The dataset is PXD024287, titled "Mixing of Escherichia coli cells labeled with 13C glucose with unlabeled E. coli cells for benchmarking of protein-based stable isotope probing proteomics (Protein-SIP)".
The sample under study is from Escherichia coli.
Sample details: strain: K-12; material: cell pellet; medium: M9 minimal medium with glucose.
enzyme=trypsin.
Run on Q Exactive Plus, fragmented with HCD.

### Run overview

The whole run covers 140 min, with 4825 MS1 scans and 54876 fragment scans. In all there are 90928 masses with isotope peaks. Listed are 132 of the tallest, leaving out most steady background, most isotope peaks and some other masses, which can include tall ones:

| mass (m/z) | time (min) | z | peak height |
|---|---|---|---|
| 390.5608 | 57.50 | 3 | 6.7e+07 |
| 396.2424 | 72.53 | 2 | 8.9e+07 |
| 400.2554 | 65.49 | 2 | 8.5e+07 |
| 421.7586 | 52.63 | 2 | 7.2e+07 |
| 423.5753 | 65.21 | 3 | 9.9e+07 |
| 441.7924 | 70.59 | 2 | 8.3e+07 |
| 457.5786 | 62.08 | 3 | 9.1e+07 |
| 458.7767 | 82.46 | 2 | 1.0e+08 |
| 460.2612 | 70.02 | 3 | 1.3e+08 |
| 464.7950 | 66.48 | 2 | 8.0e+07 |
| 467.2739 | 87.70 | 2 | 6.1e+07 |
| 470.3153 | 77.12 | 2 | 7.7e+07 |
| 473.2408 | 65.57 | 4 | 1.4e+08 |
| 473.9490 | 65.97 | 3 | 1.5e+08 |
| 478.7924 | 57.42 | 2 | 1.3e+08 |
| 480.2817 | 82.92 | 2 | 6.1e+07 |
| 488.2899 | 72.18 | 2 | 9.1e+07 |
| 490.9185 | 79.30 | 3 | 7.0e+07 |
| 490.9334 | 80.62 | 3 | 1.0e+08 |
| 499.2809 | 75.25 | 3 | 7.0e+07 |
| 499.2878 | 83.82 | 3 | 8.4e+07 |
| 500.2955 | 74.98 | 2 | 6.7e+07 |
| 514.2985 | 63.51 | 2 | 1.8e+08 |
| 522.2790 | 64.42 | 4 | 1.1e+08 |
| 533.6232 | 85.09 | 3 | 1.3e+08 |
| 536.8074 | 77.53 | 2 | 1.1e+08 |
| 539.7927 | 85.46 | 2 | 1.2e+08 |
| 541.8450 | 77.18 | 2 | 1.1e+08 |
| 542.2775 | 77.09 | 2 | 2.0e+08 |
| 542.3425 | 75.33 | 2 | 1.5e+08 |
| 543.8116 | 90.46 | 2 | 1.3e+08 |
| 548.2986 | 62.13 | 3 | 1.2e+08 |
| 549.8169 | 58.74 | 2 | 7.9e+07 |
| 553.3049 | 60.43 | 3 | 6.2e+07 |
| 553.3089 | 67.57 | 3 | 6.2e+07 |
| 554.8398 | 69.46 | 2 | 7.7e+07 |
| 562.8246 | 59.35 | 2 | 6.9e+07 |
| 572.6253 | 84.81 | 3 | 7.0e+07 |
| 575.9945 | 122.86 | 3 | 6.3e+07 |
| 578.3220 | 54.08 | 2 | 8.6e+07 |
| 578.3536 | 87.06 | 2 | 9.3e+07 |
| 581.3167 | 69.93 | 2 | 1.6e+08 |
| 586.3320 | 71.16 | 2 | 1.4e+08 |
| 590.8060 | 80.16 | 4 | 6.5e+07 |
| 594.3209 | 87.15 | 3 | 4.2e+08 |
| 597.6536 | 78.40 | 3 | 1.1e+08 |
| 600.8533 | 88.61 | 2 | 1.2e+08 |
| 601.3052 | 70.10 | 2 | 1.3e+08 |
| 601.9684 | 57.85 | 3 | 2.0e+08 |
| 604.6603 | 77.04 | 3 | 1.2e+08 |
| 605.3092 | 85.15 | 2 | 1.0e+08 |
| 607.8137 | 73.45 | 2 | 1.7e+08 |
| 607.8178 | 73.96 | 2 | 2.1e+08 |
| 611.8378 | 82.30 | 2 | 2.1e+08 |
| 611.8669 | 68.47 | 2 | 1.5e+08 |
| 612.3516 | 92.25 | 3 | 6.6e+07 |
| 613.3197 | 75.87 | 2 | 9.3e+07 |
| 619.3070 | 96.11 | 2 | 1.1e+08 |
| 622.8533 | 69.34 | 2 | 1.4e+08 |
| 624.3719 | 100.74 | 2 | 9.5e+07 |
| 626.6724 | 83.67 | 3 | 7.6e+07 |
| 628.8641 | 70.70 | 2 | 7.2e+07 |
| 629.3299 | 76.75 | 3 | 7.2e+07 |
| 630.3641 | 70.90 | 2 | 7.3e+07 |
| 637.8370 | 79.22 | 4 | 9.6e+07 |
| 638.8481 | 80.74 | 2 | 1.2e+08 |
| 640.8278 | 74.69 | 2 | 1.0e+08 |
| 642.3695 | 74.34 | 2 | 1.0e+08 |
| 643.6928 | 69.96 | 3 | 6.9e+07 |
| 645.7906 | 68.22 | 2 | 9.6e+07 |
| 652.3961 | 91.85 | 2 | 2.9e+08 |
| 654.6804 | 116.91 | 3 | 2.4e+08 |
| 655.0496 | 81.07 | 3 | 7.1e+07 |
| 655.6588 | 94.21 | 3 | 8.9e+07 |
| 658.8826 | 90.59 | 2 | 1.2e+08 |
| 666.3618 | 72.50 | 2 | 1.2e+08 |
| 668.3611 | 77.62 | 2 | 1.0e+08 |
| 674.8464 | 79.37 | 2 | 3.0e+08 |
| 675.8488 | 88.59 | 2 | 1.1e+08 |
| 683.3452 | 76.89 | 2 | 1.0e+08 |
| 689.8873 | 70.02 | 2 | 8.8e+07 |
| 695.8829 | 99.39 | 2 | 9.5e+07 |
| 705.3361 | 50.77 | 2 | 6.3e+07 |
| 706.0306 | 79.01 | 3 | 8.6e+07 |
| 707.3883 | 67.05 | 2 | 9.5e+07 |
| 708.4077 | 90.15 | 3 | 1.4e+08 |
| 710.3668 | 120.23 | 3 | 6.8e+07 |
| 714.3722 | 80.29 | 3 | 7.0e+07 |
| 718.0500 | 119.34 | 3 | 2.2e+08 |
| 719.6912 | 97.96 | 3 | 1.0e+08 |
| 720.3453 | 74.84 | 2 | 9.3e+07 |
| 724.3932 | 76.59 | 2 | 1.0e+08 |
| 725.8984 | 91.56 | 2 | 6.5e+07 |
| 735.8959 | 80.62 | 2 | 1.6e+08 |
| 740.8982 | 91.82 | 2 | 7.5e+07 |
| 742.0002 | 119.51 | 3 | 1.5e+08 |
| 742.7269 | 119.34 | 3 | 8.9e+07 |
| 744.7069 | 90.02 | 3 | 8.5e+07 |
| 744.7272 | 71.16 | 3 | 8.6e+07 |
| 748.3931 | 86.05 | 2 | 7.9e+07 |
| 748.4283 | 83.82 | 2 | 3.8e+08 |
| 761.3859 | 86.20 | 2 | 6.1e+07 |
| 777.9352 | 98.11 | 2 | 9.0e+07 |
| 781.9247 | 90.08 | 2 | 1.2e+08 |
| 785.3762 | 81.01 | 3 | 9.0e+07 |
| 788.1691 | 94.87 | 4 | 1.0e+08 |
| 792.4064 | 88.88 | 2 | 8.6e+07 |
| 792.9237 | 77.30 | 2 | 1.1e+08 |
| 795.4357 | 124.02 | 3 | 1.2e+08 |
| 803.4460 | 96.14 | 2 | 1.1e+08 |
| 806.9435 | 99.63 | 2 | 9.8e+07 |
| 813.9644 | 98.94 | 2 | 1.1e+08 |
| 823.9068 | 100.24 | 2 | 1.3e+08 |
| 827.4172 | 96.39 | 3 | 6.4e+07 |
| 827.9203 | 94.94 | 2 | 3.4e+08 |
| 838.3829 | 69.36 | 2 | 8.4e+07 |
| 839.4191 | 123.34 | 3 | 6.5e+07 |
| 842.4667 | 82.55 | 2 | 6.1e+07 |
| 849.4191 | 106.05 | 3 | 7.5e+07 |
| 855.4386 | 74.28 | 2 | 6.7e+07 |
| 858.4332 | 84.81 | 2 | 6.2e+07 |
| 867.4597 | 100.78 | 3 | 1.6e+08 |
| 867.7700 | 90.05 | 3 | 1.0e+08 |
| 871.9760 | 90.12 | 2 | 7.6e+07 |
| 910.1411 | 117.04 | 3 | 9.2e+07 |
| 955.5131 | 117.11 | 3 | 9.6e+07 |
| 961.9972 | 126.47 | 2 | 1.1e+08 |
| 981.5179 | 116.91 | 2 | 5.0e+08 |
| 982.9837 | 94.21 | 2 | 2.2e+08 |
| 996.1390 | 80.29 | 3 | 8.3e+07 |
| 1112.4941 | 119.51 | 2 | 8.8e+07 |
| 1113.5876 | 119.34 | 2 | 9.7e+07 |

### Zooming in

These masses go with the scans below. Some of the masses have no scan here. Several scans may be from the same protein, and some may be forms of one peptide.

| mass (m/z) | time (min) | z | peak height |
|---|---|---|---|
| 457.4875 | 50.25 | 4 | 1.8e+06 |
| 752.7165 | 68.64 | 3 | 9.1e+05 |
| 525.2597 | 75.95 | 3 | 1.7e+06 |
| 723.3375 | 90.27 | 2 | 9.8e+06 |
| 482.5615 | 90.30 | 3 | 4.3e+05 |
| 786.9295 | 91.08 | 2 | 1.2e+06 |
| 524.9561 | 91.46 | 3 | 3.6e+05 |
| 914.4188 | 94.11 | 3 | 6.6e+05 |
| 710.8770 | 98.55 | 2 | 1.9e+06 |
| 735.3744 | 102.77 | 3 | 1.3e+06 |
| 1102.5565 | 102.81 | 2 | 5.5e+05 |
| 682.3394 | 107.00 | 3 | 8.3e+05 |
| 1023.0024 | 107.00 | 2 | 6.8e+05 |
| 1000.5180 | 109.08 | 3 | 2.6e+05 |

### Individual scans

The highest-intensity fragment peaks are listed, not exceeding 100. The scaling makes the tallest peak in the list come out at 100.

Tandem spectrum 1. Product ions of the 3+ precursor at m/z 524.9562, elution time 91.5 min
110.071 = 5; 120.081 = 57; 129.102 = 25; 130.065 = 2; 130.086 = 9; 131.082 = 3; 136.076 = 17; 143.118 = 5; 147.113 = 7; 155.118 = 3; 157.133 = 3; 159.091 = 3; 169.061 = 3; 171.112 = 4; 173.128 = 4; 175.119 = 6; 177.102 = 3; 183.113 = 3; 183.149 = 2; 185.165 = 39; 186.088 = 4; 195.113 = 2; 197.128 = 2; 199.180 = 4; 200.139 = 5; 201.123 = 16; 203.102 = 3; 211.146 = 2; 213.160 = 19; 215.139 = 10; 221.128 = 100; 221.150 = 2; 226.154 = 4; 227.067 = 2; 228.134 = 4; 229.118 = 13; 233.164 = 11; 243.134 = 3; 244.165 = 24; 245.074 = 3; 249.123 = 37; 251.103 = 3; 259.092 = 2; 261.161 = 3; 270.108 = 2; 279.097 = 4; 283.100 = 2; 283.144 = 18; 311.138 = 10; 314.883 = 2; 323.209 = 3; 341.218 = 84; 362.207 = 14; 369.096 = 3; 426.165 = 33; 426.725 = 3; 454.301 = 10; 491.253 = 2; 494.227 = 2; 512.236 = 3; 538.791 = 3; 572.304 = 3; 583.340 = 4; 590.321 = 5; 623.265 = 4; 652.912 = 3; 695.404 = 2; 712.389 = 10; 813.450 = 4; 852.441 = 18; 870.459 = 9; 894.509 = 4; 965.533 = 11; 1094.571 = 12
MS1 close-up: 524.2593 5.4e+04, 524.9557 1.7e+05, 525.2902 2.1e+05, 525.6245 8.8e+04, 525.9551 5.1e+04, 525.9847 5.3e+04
Fragment matches: 147.113 (y1); 244.165 (y2); 341.218 (y3); 171.112 (y3++); 454.301 (y4); 583.340 (y5); 712.389 (y6); 870.459 (y8); 249.123 (b2); 362.207 (b3); 590.321 (b5); 129.102 (y1-H2O); 130.086 (y1-NH3); 226.154 (y2-H2O); 323.209 (y3-H2O); 852.441 (y8-H2O); 426.725 (y8-H2O++); 965.533 (y9-H2O); 1094.571 (y10-H2O); 572.304 (b5-H2O); 221.128 (a2); 183.149 (internal LP-CO); 185.165 (internal LV-CO); 195.113 (internal PP); 201.123 (internal VE-CO); 211.146 (internal LP); 213.160 (internal LV); 215.139 (internal EI-CO); 229.118 (internal VE); 233.164 (internal FL-CO); 243.134 (internal EI); 259.092 (internal EE); 261.161 (internal FL); 120.081 (imm F)
Candidate: TFLVEIGTEELPPK
Probability correct: 99%
From: Glycine--tRNA ligase beta subunit (glyS, P00961)

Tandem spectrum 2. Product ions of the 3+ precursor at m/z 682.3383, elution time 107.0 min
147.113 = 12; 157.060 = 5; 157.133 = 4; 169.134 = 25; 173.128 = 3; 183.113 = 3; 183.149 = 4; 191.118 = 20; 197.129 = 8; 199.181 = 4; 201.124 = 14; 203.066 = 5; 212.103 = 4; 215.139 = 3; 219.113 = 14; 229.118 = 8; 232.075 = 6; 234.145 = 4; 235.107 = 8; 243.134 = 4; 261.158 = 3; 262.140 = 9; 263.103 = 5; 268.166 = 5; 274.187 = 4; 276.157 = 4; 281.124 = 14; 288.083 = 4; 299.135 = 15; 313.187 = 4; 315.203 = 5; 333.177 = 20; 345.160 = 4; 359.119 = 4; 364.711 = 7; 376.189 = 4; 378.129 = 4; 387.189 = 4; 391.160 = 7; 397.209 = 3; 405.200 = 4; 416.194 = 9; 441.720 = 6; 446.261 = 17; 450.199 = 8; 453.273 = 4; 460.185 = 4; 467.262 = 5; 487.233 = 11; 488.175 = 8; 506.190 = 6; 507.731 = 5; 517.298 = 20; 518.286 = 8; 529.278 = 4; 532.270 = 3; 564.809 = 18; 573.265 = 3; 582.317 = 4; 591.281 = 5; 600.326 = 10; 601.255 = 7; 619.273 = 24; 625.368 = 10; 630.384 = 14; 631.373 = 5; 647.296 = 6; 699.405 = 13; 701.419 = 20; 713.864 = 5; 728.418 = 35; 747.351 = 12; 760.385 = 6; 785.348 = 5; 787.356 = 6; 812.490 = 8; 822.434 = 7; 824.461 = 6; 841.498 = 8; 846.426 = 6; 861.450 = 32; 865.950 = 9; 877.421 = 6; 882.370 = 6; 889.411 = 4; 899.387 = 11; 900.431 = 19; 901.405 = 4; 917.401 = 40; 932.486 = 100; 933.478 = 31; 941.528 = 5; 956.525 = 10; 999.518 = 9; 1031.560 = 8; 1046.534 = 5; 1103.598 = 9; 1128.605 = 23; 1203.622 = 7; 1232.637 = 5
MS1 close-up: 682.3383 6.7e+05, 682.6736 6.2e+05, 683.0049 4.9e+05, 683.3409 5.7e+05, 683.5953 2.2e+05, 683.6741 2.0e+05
Fragment matches: 147.113 (y1); 262.140 (y2); 333.177 (y3); 446.261 (y4); 517.298 (y5); 630.384 (y6); 701.419 (y7); 861.450 (y8); 932.486 (y9); 1031.560 (y10); 1128.605 (y11); 564.809 (y11++); 219.113 (b2); 391.160 (b4); 506.190 (b5); 619.273 (b6); 917.401 (b9); 488.175 (b5-H2O); 785.348 (b8-H2O); 899.387 (b9-H2O); 191.118 (a2); 591.281 (a6); 889.411 (a9); 169.134 (internal PV-CO); 197.129 (internal PV); 201.124 (internal DL-CO); 212.103 (internal NP); 229.118 (internal DL); 232.075 (internal AC(cam)); 268.166 (internal PVA); 281.124 (internal PSN-H2O); 288.083 (internal GDD); 299.135 (internal PSN); 345.160 (internal C(cam)AL); 359.119 (internal AGDD); 416.194 (internal AC(cam)AL)
Candidate: FAGDDLPSNPVAC(cam)ALAIADK
Probability correct: 99%
From: Glycine--tRNA ligase beta subunit (glyS, P00961)
Probably mixed in: VKVGDTVIEFDLPLLEEK (3+, m/z 682.05): 276.157 (y2); 405.200 (y3); 518.286 (y4); 699.405 (b7); 728.418 (y6); 812.490 (b8); 841.498 (y7); 941.528 (b9); 956.525 (y8); 1103.598 (y9); 1203.622 (b11); 1232.637 (y10)

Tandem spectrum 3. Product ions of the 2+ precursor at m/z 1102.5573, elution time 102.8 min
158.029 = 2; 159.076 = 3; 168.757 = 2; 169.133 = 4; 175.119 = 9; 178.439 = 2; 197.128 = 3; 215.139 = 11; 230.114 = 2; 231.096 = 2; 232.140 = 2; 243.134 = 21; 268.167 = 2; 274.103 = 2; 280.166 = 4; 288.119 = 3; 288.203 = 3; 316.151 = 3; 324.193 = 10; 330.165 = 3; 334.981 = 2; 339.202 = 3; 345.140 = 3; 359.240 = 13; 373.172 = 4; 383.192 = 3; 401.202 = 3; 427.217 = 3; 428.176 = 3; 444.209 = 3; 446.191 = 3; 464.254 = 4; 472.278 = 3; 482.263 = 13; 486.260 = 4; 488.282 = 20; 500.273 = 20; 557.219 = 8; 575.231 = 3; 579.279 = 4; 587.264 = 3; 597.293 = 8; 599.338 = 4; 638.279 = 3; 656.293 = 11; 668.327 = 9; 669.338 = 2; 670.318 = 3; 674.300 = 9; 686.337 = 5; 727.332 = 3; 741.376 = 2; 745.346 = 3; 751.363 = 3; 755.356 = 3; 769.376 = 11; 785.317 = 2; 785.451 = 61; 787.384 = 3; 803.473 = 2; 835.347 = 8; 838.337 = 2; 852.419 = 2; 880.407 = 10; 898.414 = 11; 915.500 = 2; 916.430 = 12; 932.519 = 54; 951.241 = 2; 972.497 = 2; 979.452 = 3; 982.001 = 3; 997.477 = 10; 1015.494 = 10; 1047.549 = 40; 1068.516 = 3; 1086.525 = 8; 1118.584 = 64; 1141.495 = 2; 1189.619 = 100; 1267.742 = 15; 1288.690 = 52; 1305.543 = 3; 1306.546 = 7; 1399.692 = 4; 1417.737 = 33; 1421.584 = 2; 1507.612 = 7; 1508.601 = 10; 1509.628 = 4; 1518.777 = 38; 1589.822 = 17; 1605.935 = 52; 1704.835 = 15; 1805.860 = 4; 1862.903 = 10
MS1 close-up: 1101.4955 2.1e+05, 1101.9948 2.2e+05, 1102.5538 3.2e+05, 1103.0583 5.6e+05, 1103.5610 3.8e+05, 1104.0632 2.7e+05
Fragment matches: 175.119 (y1); 288.203 (y2); 359.240 (y3); 488.282 (y4); 785.451 (y7); 932.519 (y8); 1047.549 (y9); 1118.584 (y10); 1189.619 (y11); 1288.690 (y12); 1417.737 (y13); 1518.777 (y14); 1589.822 (y15); 1704.835 (y16); 1862.903 (y18); 243.134 (b2); 500.273 (b5); 686.337 (b7); 787.384 (b8); 916.430 (b9); 1015.494 (b10); 1086.525 (b11); 915.500 (y8-NH3); 972.497 (y19-H2O++); 324.193 (b3-H2O); 482.263 (b5-H2O); 597.293 (b6-H2O); 668.327 (b7-H2O); 769.376 (b8-H2O); 898.414 (b9-H2O); 997.477 (b10-H2O); 1068.516 (b11-H2O); 215.139 (a2); 472.278 (a5); 159.076 (internal GT); 231.096 (internal TE); 274.103 (internal GTD); 288.119 (internal TDA); 330.165 (internal TEV); 345.140 (internal GTDA); 373.172 (internal VGTD); 401.202 (internal ATEV); 427.217 (internal PTVE)
Candidate: ELVGTDATEVAADFPTVEALR
Probability correct: 99%
From: Molybdopterin synthase sulfur carrier subunit (moaD, P30748)

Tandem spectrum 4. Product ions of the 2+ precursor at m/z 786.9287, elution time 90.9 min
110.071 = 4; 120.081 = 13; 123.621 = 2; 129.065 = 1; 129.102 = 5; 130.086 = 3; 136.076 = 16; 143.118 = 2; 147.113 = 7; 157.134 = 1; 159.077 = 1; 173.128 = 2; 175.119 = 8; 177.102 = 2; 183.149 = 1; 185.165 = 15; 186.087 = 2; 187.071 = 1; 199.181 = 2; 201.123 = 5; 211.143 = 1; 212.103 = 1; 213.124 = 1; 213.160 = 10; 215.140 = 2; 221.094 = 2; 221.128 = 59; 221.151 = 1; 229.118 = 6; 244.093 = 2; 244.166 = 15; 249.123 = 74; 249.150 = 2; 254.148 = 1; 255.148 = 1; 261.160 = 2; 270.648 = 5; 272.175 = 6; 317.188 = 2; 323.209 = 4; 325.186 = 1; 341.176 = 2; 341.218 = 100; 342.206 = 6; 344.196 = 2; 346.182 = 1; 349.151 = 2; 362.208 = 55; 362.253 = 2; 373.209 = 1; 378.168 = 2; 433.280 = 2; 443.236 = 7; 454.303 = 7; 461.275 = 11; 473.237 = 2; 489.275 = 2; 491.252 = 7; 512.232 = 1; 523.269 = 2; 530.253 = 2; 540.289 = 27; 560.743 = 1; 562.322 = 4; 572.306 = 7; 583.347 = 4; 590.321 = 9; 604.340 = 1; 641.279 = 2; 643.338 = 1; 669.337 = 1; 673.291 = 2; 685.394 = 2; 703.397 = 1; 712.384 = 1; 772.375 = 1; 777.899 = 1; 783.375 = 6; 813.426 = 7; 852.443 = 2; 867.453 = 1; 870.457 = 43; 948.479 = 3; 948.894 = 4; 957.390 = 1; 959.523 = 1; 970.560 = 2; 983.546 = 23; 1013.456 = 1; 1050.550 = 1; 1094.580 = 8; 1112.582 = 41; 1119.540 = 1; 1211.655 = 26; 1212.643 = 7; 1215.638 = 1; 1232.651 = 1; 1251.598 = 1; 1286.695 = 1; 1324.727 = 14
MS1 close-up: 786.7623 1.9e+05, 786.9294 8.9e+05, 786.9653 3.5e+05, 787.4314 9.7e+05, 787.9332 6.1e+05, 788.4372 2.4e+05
The same neutral mass as scan 1, at another charge. The peaks in common include scan 1's b5, y1, y2, y3, y4, y5, y6 and y8.
Fragment matches: 147.113 (y1); 244.166 (y2); 341.218 (y3); 454.303 (y4); 583.347 (y5); 712.384 (y6); 813.426 (y7); 870.457 (y8); 983.546 (y9); 1112.582 (y10); 1211.655 (y11); 1324.727 (y12); 249.123 (b2); 362.208 (b3); 461.275 (b4); 590.321 (b5); 703.397 (b6); 1119.540 (b10); 1232.651 (b11); 129.102 (y1-H2O); 130.086 (y1-NH3); 323.209 (y3-H2O); 852.443 (y8-H2O); 1094.580 (y10-H2O); 344.196 (b3-H2O); 572.306 (b5-H2O); 685.394 (b6-H2O); 221.128 (a2); 433.280 (a4); 562.322 (a5); 159.077 (internal GT); 183.149 (internal LP-CO); 185.165 (internal LV-CO); 201.123 (internal VE-CO); 211.143 (internal LP); 213.160 (internal LV); 229.118 (internal VE); 261.160 (internal FL); 120.081 (imm F)
Candidate: TFLVEIGTEELPPK
Probability correct: 99%
From: Glycine--tRNA ligase beta subunit (glyS, P00961)

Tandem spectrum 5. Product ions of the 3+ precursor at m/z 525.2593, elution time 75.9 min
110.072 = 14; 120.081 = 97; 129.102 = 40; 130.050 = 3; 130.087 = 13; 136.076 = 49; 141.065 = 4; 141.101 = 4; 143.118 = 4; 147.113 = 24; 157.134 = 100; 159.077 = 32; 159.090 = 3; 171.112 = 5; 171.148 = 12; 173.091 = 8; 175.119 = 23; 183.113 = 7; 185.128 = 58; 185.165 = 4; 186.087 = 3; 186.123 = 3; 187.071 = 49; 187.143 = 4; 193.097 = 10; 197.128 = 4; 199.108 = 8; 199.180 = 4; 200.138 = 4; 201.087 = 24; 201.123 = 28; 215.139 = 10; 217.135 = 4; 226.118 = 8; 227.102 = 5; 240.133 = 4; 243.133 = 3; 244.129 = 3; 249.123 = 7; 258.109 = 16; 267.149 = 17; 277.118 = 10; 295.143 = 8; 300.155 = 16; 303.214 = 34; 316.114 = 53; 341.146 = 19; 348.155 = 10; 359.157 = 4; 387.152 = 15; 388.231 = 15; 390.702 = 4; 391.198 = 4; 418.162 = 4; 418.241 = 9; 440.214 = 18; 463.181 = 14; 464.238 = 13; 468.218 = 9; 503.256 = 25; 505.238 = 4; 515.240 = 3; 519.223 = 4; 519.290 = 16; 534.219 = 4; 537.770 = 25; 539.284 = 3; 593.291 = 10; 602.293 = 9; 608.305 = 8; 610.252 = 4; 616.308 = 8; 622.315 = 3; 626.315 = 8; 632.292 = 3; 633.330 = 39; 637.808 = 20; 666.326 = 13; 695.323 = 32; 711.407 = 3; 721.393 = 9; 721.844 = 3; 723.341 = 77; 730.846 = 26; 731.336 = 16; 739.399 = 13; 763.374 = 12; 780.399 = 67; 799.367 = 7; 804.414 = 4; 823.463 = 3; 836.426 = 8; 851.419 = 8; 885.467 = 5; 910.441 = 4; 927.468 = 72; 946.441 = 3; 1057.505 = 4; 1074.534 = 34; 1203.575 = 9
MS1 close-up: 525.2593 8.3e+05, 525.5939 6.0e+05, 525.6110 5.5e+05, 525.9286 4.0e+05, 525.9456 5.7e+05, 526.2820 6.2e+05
Fragment matches: 147.113 (y1); 303.214 (y2); 418.241 (y3); 519.290 (y4); 633.330 (y5); 780.399 (y6); 390.702 (y6++); 927.468 (y7); 464.238 (y7++); 1074.534 (y8); 537.770 (y8++); 1203.575 (y9); 602.293 (y9++); 637.808 (y10++); 695.323 (y11++); 730.846 (y12++); 185.128 (b2); 300.155 (b3); 129.102 (y1-H2O); 130.087 (y1-NH3); 616.308 (y5-NH3); 763.374 (y6-NH3); 910.441 (y7-NH3); 1057.505 (y8-NH3); 593.291 (y9-H2O++); 721.844 (y12-H2O++); 157.134 (a2); 159.077 (internal AD-CO); 173.091 (internal AE-CO); 187.071 (internal AD); 201.087 (internal AE); 249.123 (internal EF-CO); 258.109 (internal ADA); 267.149 (internal FF-CO); 277.118 (internal EF); 295.143 (internal FF); 316.114 (internal DAE); 348.155 (internal AEF); 387.152 (internal ADAE); 463.181 (internal DAEF); 120.081 (imm F)
Candidate: LADAEFFFNTDRK
Probability correct: 99%
From: Glycine--tRNA ligase beta subunit (glyS, P00961)

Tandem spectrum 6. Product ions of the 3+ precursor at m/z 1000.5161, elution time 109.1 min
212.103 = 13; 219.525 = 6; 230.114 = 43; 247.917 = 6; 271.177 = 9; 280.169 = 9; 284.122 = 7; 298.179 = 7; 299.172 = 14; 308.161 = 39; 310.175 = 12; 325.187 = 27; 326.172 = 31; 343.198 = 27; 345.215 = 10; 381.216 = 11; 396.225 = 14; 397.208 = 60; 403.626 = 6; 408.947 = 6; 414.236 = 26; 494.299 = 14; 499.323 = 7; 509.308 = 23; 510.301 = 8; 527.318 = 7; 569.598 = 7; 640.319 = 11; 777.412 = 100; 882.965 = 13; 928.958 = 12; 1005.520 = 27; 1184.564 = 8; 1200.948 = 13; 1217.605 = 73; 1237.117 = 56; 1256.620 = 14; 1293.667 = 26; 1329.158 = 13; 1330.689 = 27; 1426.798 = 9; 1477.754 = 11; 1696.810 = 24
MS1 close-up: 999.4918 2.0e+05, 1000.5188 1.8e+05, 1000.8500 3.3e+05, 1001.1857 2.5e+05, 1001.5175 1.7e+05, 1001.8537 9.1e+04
Fragment matches: 310.175 (y2); 381.216 (y3); 494.299 (y4); 777.412 (y7); 1005.520 (y9); 1217.605 (y11); 1330.689 (y12); 1477.754 (y13); 928.958 (y17++); 1237.117 (y23++); 1293.667 (y24++); 1329.158 (y25++); 230.114 (b2); 343.198 (b3); 414.236 (b4); 527.318 (b5); 212.103 (b2-H2O); 325.187 (b3-H2O); 326.172 (b3-NH3); 396.225 (b4-H2O); 397.208 (b4-NH3); 509.308 (b5-H2O); 510.301 (b5-NH3); 882.965 (b17-H2O++); 499.323 (a5); 284.122 (internal DPA)
Candidate: QTLAISTDTLVAGNHFLPDIDPADLAYK
Probability correct: 90%
From: Thiamine-monophosphate kinase (thiL, Q8XE87)

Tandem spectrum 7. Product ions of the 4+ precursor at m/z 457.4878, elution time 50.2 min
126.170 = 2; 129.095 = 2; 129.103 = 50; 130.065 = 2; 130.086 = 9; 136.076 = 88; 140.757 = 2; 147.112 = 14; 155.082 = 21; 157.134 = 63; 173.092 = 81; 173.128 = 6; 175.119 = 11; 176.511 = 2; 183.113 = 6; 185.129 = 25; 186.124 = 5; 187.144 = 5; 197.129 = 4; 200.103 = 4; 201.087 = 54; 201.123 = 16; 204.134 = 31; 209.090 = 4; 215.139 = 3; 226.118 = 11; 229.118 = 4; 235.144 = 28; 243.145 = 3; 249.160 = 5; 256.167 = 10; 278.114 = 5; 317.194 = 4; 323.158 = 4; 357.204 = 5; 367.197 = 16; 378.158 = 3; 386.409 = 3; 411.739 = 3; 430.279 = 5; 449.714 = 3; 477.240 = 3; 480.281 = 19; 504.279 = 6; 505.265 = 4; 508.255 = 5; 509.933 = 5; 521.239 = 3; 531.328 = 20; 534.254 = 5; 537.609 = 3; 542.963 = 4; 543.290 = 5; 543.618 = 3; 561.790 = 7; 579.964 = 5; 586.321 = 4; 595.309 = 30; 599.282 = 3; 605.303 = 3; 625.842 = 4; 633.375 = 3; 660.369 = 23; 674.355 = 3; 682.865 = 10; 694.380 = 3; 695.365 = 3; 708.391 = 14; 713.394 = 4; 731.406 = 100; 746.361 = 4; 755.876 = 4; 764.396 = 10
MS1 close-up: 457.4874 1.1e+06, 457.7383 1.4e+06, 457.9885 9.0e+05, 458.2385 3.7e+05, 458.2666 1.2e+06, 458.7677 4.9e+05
Fragment matches: nothing assigned
Candidate: none found
Seems to contain ions of: AIAETLAAR (2+, m/z 458.27): 175.119 (y1); 185.129 (b2); 256.167 (b3); 317.194 (y3); 430.279 (y4); 531.328 (y5); 660.369 (y6); 731.406 (y7)

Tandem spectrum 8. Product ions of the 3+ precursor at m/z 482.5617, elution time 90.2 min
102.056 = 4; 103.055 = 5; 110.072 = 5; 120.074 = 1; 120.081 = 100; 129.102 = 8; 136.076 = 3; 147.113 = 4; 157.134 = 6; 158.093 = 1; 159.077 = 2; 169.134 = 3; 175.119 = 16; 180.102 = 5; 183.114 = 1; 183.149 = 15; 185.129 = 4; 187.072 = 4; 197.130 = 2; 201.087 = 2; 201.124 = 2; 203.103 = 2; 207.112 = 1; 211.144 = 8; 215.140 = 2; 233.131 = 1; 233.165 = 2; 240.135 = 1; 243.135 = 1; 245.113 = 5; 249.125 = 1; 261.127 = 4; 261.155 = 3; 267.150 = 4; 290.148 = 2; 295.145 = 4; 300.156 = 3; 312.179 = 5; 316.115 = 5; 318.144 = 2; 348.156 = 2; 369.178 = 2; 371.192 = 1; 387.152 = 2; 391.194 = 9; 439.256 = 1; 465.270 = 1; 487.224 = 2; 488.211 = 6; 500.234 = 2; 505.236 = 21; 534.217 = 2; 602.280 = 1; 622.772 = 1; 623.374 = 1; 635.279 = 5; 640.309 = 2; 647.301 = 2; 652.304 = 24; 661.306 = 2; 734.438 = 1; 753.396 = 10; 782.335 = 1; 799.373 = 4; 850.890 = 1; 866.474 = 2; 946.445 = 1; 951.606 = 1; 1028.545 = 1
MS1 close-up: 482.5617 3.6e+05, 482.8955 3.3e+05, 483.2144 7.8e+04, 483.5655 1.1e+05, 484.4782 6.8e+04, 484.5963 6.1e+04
Against scan 5, this peptide measures about 128.09 Da lighter. Recurring here: that scan's b2 and b3. Shifted by that mass: scan 5's y2 to 175.119 (y1 here), y3 to 290.148 (y2 here), y4 to 391.194 (y3 here), y5 to 505.236 (y4 here), y6 to 652.304 (y5 here).
Fragment matches: 175.119 (y1); 290.148 (y2); 391.194 (y3); 505.236 (y4); 652.304 (y5); 799.373 (y6); 946.445 (y7); 185.129 (b2); 300.156 (b3); 371.192 (b4); 500.234 (b5); 647.301 (b6); 158.093 (y1-NH3); 487.224 (y4-H2O); 488.211 (y4-NH3); 635.279 (y5-NH3); 318.144 (y5-NH3++); 157.134 (a2); 159.077 (internal AD-CO); 187.072 (internal AD); 201.087 (internal AE); 267.150 (internal FF-CO); 295.145 (internal FF); 316.115 (internal DAE); 348.156 (internal AEF); 387.152 (internal ADAE); 102.056 (imm E); 120.081 (imm F)
Candidate: LADAEFFFNTDR
Probability correct: 99%
From: Glycine--tRNA ligase beta subunit (glyS, P00961)

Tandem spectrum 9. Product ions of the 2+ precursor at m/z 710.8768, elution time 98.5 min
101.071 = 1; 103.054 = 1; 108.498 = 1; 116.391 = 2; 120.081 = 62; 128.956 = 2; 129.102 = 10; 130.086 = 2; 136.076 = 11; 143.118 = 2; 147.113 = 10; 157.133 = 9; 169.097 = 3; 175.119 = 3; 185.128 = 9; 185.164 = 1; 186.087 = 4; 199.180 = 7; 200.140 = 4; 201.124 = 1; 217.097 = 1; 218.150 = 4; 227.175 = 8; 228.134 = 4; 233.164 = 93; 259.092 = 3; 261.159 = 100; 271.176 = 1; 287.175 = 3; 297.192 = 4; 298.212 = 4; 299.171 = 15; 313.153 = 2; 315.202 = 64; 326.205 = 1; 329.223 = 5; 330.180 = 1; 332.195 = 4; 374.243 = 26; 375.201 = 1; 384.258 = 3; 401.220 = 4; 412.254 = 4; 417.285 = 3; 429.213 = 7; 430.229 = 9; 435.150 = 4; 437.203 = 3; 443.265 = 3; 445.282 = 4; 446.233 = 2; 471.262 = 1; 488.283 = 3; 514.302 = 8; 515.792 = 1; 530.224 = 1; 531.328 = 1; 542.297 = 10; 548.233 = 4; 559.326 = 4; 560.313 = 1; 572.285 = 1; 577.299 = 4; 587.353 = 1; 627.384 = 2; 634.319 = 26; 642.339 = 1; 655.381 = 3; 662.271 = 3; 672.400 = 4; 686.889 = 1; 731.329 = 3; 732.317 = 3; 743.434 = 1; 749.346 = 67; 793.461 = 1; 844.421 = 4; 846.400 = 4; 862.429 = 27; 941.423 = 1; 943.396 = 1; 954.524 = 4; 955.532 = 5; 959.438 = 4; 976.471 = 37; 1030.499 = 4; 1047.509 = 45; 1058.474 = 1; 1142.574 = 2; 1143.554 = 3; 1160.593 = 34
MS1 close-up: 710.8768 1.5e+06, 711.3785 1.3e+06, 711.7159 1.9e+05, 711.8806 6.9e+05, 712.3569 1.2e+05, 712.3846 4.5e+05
Fragment matches: nothing assigned
Candidate: none found

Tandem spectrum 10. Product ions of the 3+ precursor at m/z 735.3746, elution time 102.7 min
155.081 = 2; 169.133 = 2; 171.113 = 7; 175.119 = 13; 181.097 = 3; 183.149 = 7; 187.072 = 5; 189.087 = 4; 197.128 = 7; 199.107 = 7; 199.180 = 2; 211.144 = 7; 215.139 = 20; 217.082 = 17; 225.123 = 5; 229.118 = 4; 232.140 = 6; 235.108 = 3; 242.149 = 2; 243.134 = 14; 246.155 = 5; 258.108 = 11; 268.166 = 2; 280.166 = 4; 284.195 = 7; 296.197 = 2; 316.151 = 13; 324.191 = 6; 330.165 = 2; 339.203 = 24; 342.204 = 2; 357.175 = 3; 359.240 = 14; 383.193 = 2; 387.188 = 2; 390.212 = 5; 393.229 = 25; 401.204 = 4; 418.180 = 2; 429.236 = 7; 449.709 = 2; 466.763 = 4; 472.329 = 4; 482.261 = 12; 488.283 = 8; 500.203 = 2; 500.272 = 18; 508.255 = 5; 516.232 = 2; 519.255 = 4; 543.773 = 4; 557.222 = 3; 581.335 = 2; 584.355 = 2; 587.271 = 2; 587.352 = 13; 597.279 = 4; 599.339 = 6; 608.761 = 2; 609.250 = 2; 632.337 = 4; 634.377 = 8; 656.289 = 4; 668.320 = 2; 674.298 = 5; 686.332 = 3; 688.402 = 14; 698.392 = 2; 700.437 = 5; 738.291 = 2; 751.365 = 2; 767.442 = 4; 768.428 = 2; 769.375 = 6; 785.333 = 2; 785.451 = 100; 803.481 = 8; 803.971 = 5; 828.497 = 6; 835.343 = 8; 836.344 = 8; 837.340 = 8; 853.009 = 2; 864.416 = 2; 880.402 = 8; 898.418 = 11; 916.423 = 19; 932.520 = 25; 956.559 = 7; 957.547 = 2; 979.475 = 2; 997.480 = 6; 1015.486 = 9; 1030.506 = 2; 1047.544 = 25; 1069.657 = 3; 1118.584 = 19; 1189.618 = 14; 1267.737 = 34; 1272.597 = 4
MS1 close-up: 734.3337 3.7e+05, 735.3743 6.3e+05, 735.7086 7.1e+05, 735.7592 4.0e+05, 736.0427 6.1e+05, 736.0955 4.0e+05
The same neutral mass as scan 3, in a different charge state and at about the same time. Shared peaks include that scan's y1, y3, y4, y7, y8, y9, y10 and y11.
Fragment matches: 175.119 (y1); 359.240 (y3); 488.283 (y4); 587.352 (y5); 688.402 (y6); 785.451 (y7); 393.229 (y7++); 932.520 (y8); 466.763 (y8++); 1047.544 (y9); 1118.584 (y10); 1189.618 (y11); 243.134 (b2); 342.204 (b3); 500.272 (b5); 686.332 (b7); 916.423 (b9); 1015.486 (b10); 1272.597 (b13); 767.442 (y7-H2O); 768.428 (y7-NH3); 225.123 (b2-H2O); 324.191 (b3-H2O); 482.261 (b5-H2O); 668.320 (b7-H2O); 769.375 (b8-H2O); 898.418 (b9-H2O); 997.480 (b10-H2O); 215.139 (a2); 181.097 (internal PT-H2O); 187.072 (internal DA); 189.087 (internal TD-CO); 199.107 (internal PT); 217.082 (internal TD); 229.118 (internal EV); 242.149 (internal VAA); 258.108 (internal AAD); 330.165 (internal TEV); 357.175 (internal VAAD); 401.204 (internal ATEV)
Candidate: ELVGTDATEVAADFPTVEALR
Probability correct: 99%
From: Molybdopterin synthase sulfur carrier subunit (moaD, P30748)
Probably mixed in: GLPVTEVSDYTGFPEMMDGR (3+, m/z 734.33): 171.113 (b2); 232.140 (y2); 268.166 (b3); 609.250 (y5); 738.291 (y6); 835.343 (y7)

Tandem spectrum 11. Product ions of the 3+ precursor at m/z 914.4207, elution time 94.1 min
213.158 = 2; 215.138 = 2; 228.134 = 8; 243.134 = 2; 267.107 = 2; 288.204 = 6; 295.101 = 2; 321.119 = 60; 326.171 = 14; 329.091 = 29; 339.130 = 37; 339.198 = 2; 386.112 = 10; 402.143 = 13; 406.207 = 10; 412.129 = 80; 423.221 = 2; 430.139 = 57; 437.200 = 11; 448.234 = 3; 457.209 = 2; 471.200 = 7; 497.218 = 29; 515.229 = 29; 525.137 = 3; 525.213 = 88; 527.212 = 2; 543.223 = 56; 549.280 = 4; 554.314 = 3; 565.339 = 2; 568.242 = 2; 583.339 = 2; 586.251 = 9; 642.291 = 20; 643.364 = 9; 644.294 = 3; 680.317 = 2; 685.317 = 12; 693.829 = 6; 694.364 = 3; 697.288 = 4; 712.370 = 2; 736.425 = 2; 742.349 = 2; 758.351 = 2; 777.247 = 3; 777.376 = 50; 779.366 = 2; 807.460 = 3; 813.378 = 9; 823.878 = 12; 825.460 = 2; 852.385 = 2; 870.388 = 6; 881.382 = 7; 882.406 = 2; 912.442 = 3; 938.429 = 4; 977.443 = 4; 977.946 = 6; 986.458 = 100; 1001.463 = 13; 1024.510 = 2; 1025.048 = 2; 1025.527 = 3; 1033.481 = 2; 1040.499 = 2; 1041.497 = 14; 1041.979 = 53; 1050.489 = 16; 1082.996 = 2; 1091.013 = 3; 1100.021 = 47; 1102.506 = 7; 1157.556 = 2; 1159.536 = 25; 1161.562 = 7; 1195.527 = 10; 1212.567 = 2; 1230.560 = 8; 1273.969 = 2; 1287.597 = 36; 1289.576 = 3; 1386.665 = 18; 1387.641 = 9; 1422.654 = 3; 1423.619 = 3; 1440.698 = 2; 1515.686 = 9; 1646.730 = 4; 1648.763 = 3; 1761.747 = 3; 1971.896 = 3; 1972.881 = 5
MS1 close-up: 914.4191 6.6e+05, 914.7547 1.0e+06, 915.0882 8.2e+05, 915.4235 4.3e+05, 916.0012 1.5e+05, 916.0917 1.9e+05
Fragment matches: 288.204 (y2); 448.234 (y3); 549.280 (y4); 680.317 (y5); 777.376 (y6); 1001.463 (y8); 1102.506 (y9); 1159.536 (y10); 1230.560 (y11); 1287.597 (y12); 644.294 (y12++); 1386.665 (y13); 693.829 (y13++); 1515.686 (y14); 758.351 (y14++); 1646.730 (y15); 823.878 (y15++); 1761.747 (y16); 881.382 (y16++); 1971.896 (y18); 986.458 (y18++); 1050.489 (y19++); 1100.021 (y20++); 329.091 (b3); 430.139 (b4); 543.223 (b5); 642.291 (b6); 1212.567 (y11-H2O); 685.317 (y13-NH3++); 977.443 (y18-H2O++); 977.946 (y18-NH3++); 1041.497 (y19-H2O++); 1041.979 (y19-NH3++); 1091.013 (y20-H2O++); 412.129 (b4-H2O); 525.213 (b5-H2O); 402.143 (a4); 515.229 (a5); 213.158 (internal IV); 215.138 (internal TI); 228.134 (internal VQ); 326.171 (internal PLD); 457.209 (internal PLDM); 586.251 (internal PLDME)
Candidate: (pyro)-QGC(cam)TIVQPLDMEVGAGTSHPMTC(cam)LR
Probability correct: 99%
From: Glycine--tRNA ligase alpha subunit (glyQ, P00960)

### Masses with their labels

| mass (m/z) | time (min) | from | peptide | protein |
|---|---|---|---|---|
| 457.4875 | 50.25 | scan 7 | unknown | - |
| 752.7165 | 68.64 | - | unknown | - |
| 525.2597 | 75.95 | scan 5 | LADAEFFFNTDRK | glyS |
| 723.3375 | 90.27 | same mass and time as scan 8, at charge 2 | LADAEFFFNTDR | glyS |
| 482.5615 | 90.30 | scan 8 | LADAEFFFNTDR | glyS |
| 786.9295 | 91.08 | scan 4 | TFLVEIGTEELPPK | glyS |
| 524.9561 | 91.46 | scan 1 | TFLVEIGTEELPPK | glyS |
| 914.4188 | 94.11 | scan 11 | (pyro)-QGC(cam)TIVQPLDMEVGAGTSHPMTC(cam)LR | glyQ |
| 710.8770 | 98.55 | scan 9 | unknown | - |
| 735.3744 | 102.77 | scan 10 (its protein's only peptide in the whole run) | ELVGTDATEVAADFPTVEALR | moaD (rests on one peptide) |
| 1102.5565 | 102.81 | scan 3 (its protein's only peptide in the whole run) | ELVGTDATEVAADFPTVEALR | moaD (rests on one peptide) |
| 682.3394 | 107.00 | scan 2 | FAGDDLPSNPVAC(cam)ALAIADK | glyS |
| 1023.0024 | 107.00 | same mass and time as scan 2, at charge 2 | FAGDDLPSNPVAC(cam)ALAIADK | glyS |
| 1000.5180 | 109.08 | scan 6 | QTLAISTDTLVAGNHFLPDIDPADLAYK | thiL |

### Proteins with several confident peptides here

- Scans 1, 2, 4, 5 and 8: 4 peptides of Glycine--tRNA ligase beta subunit (glyS, P00961). These scans cover residues 5-18, 327-339 and 438-457 of its 689 residues.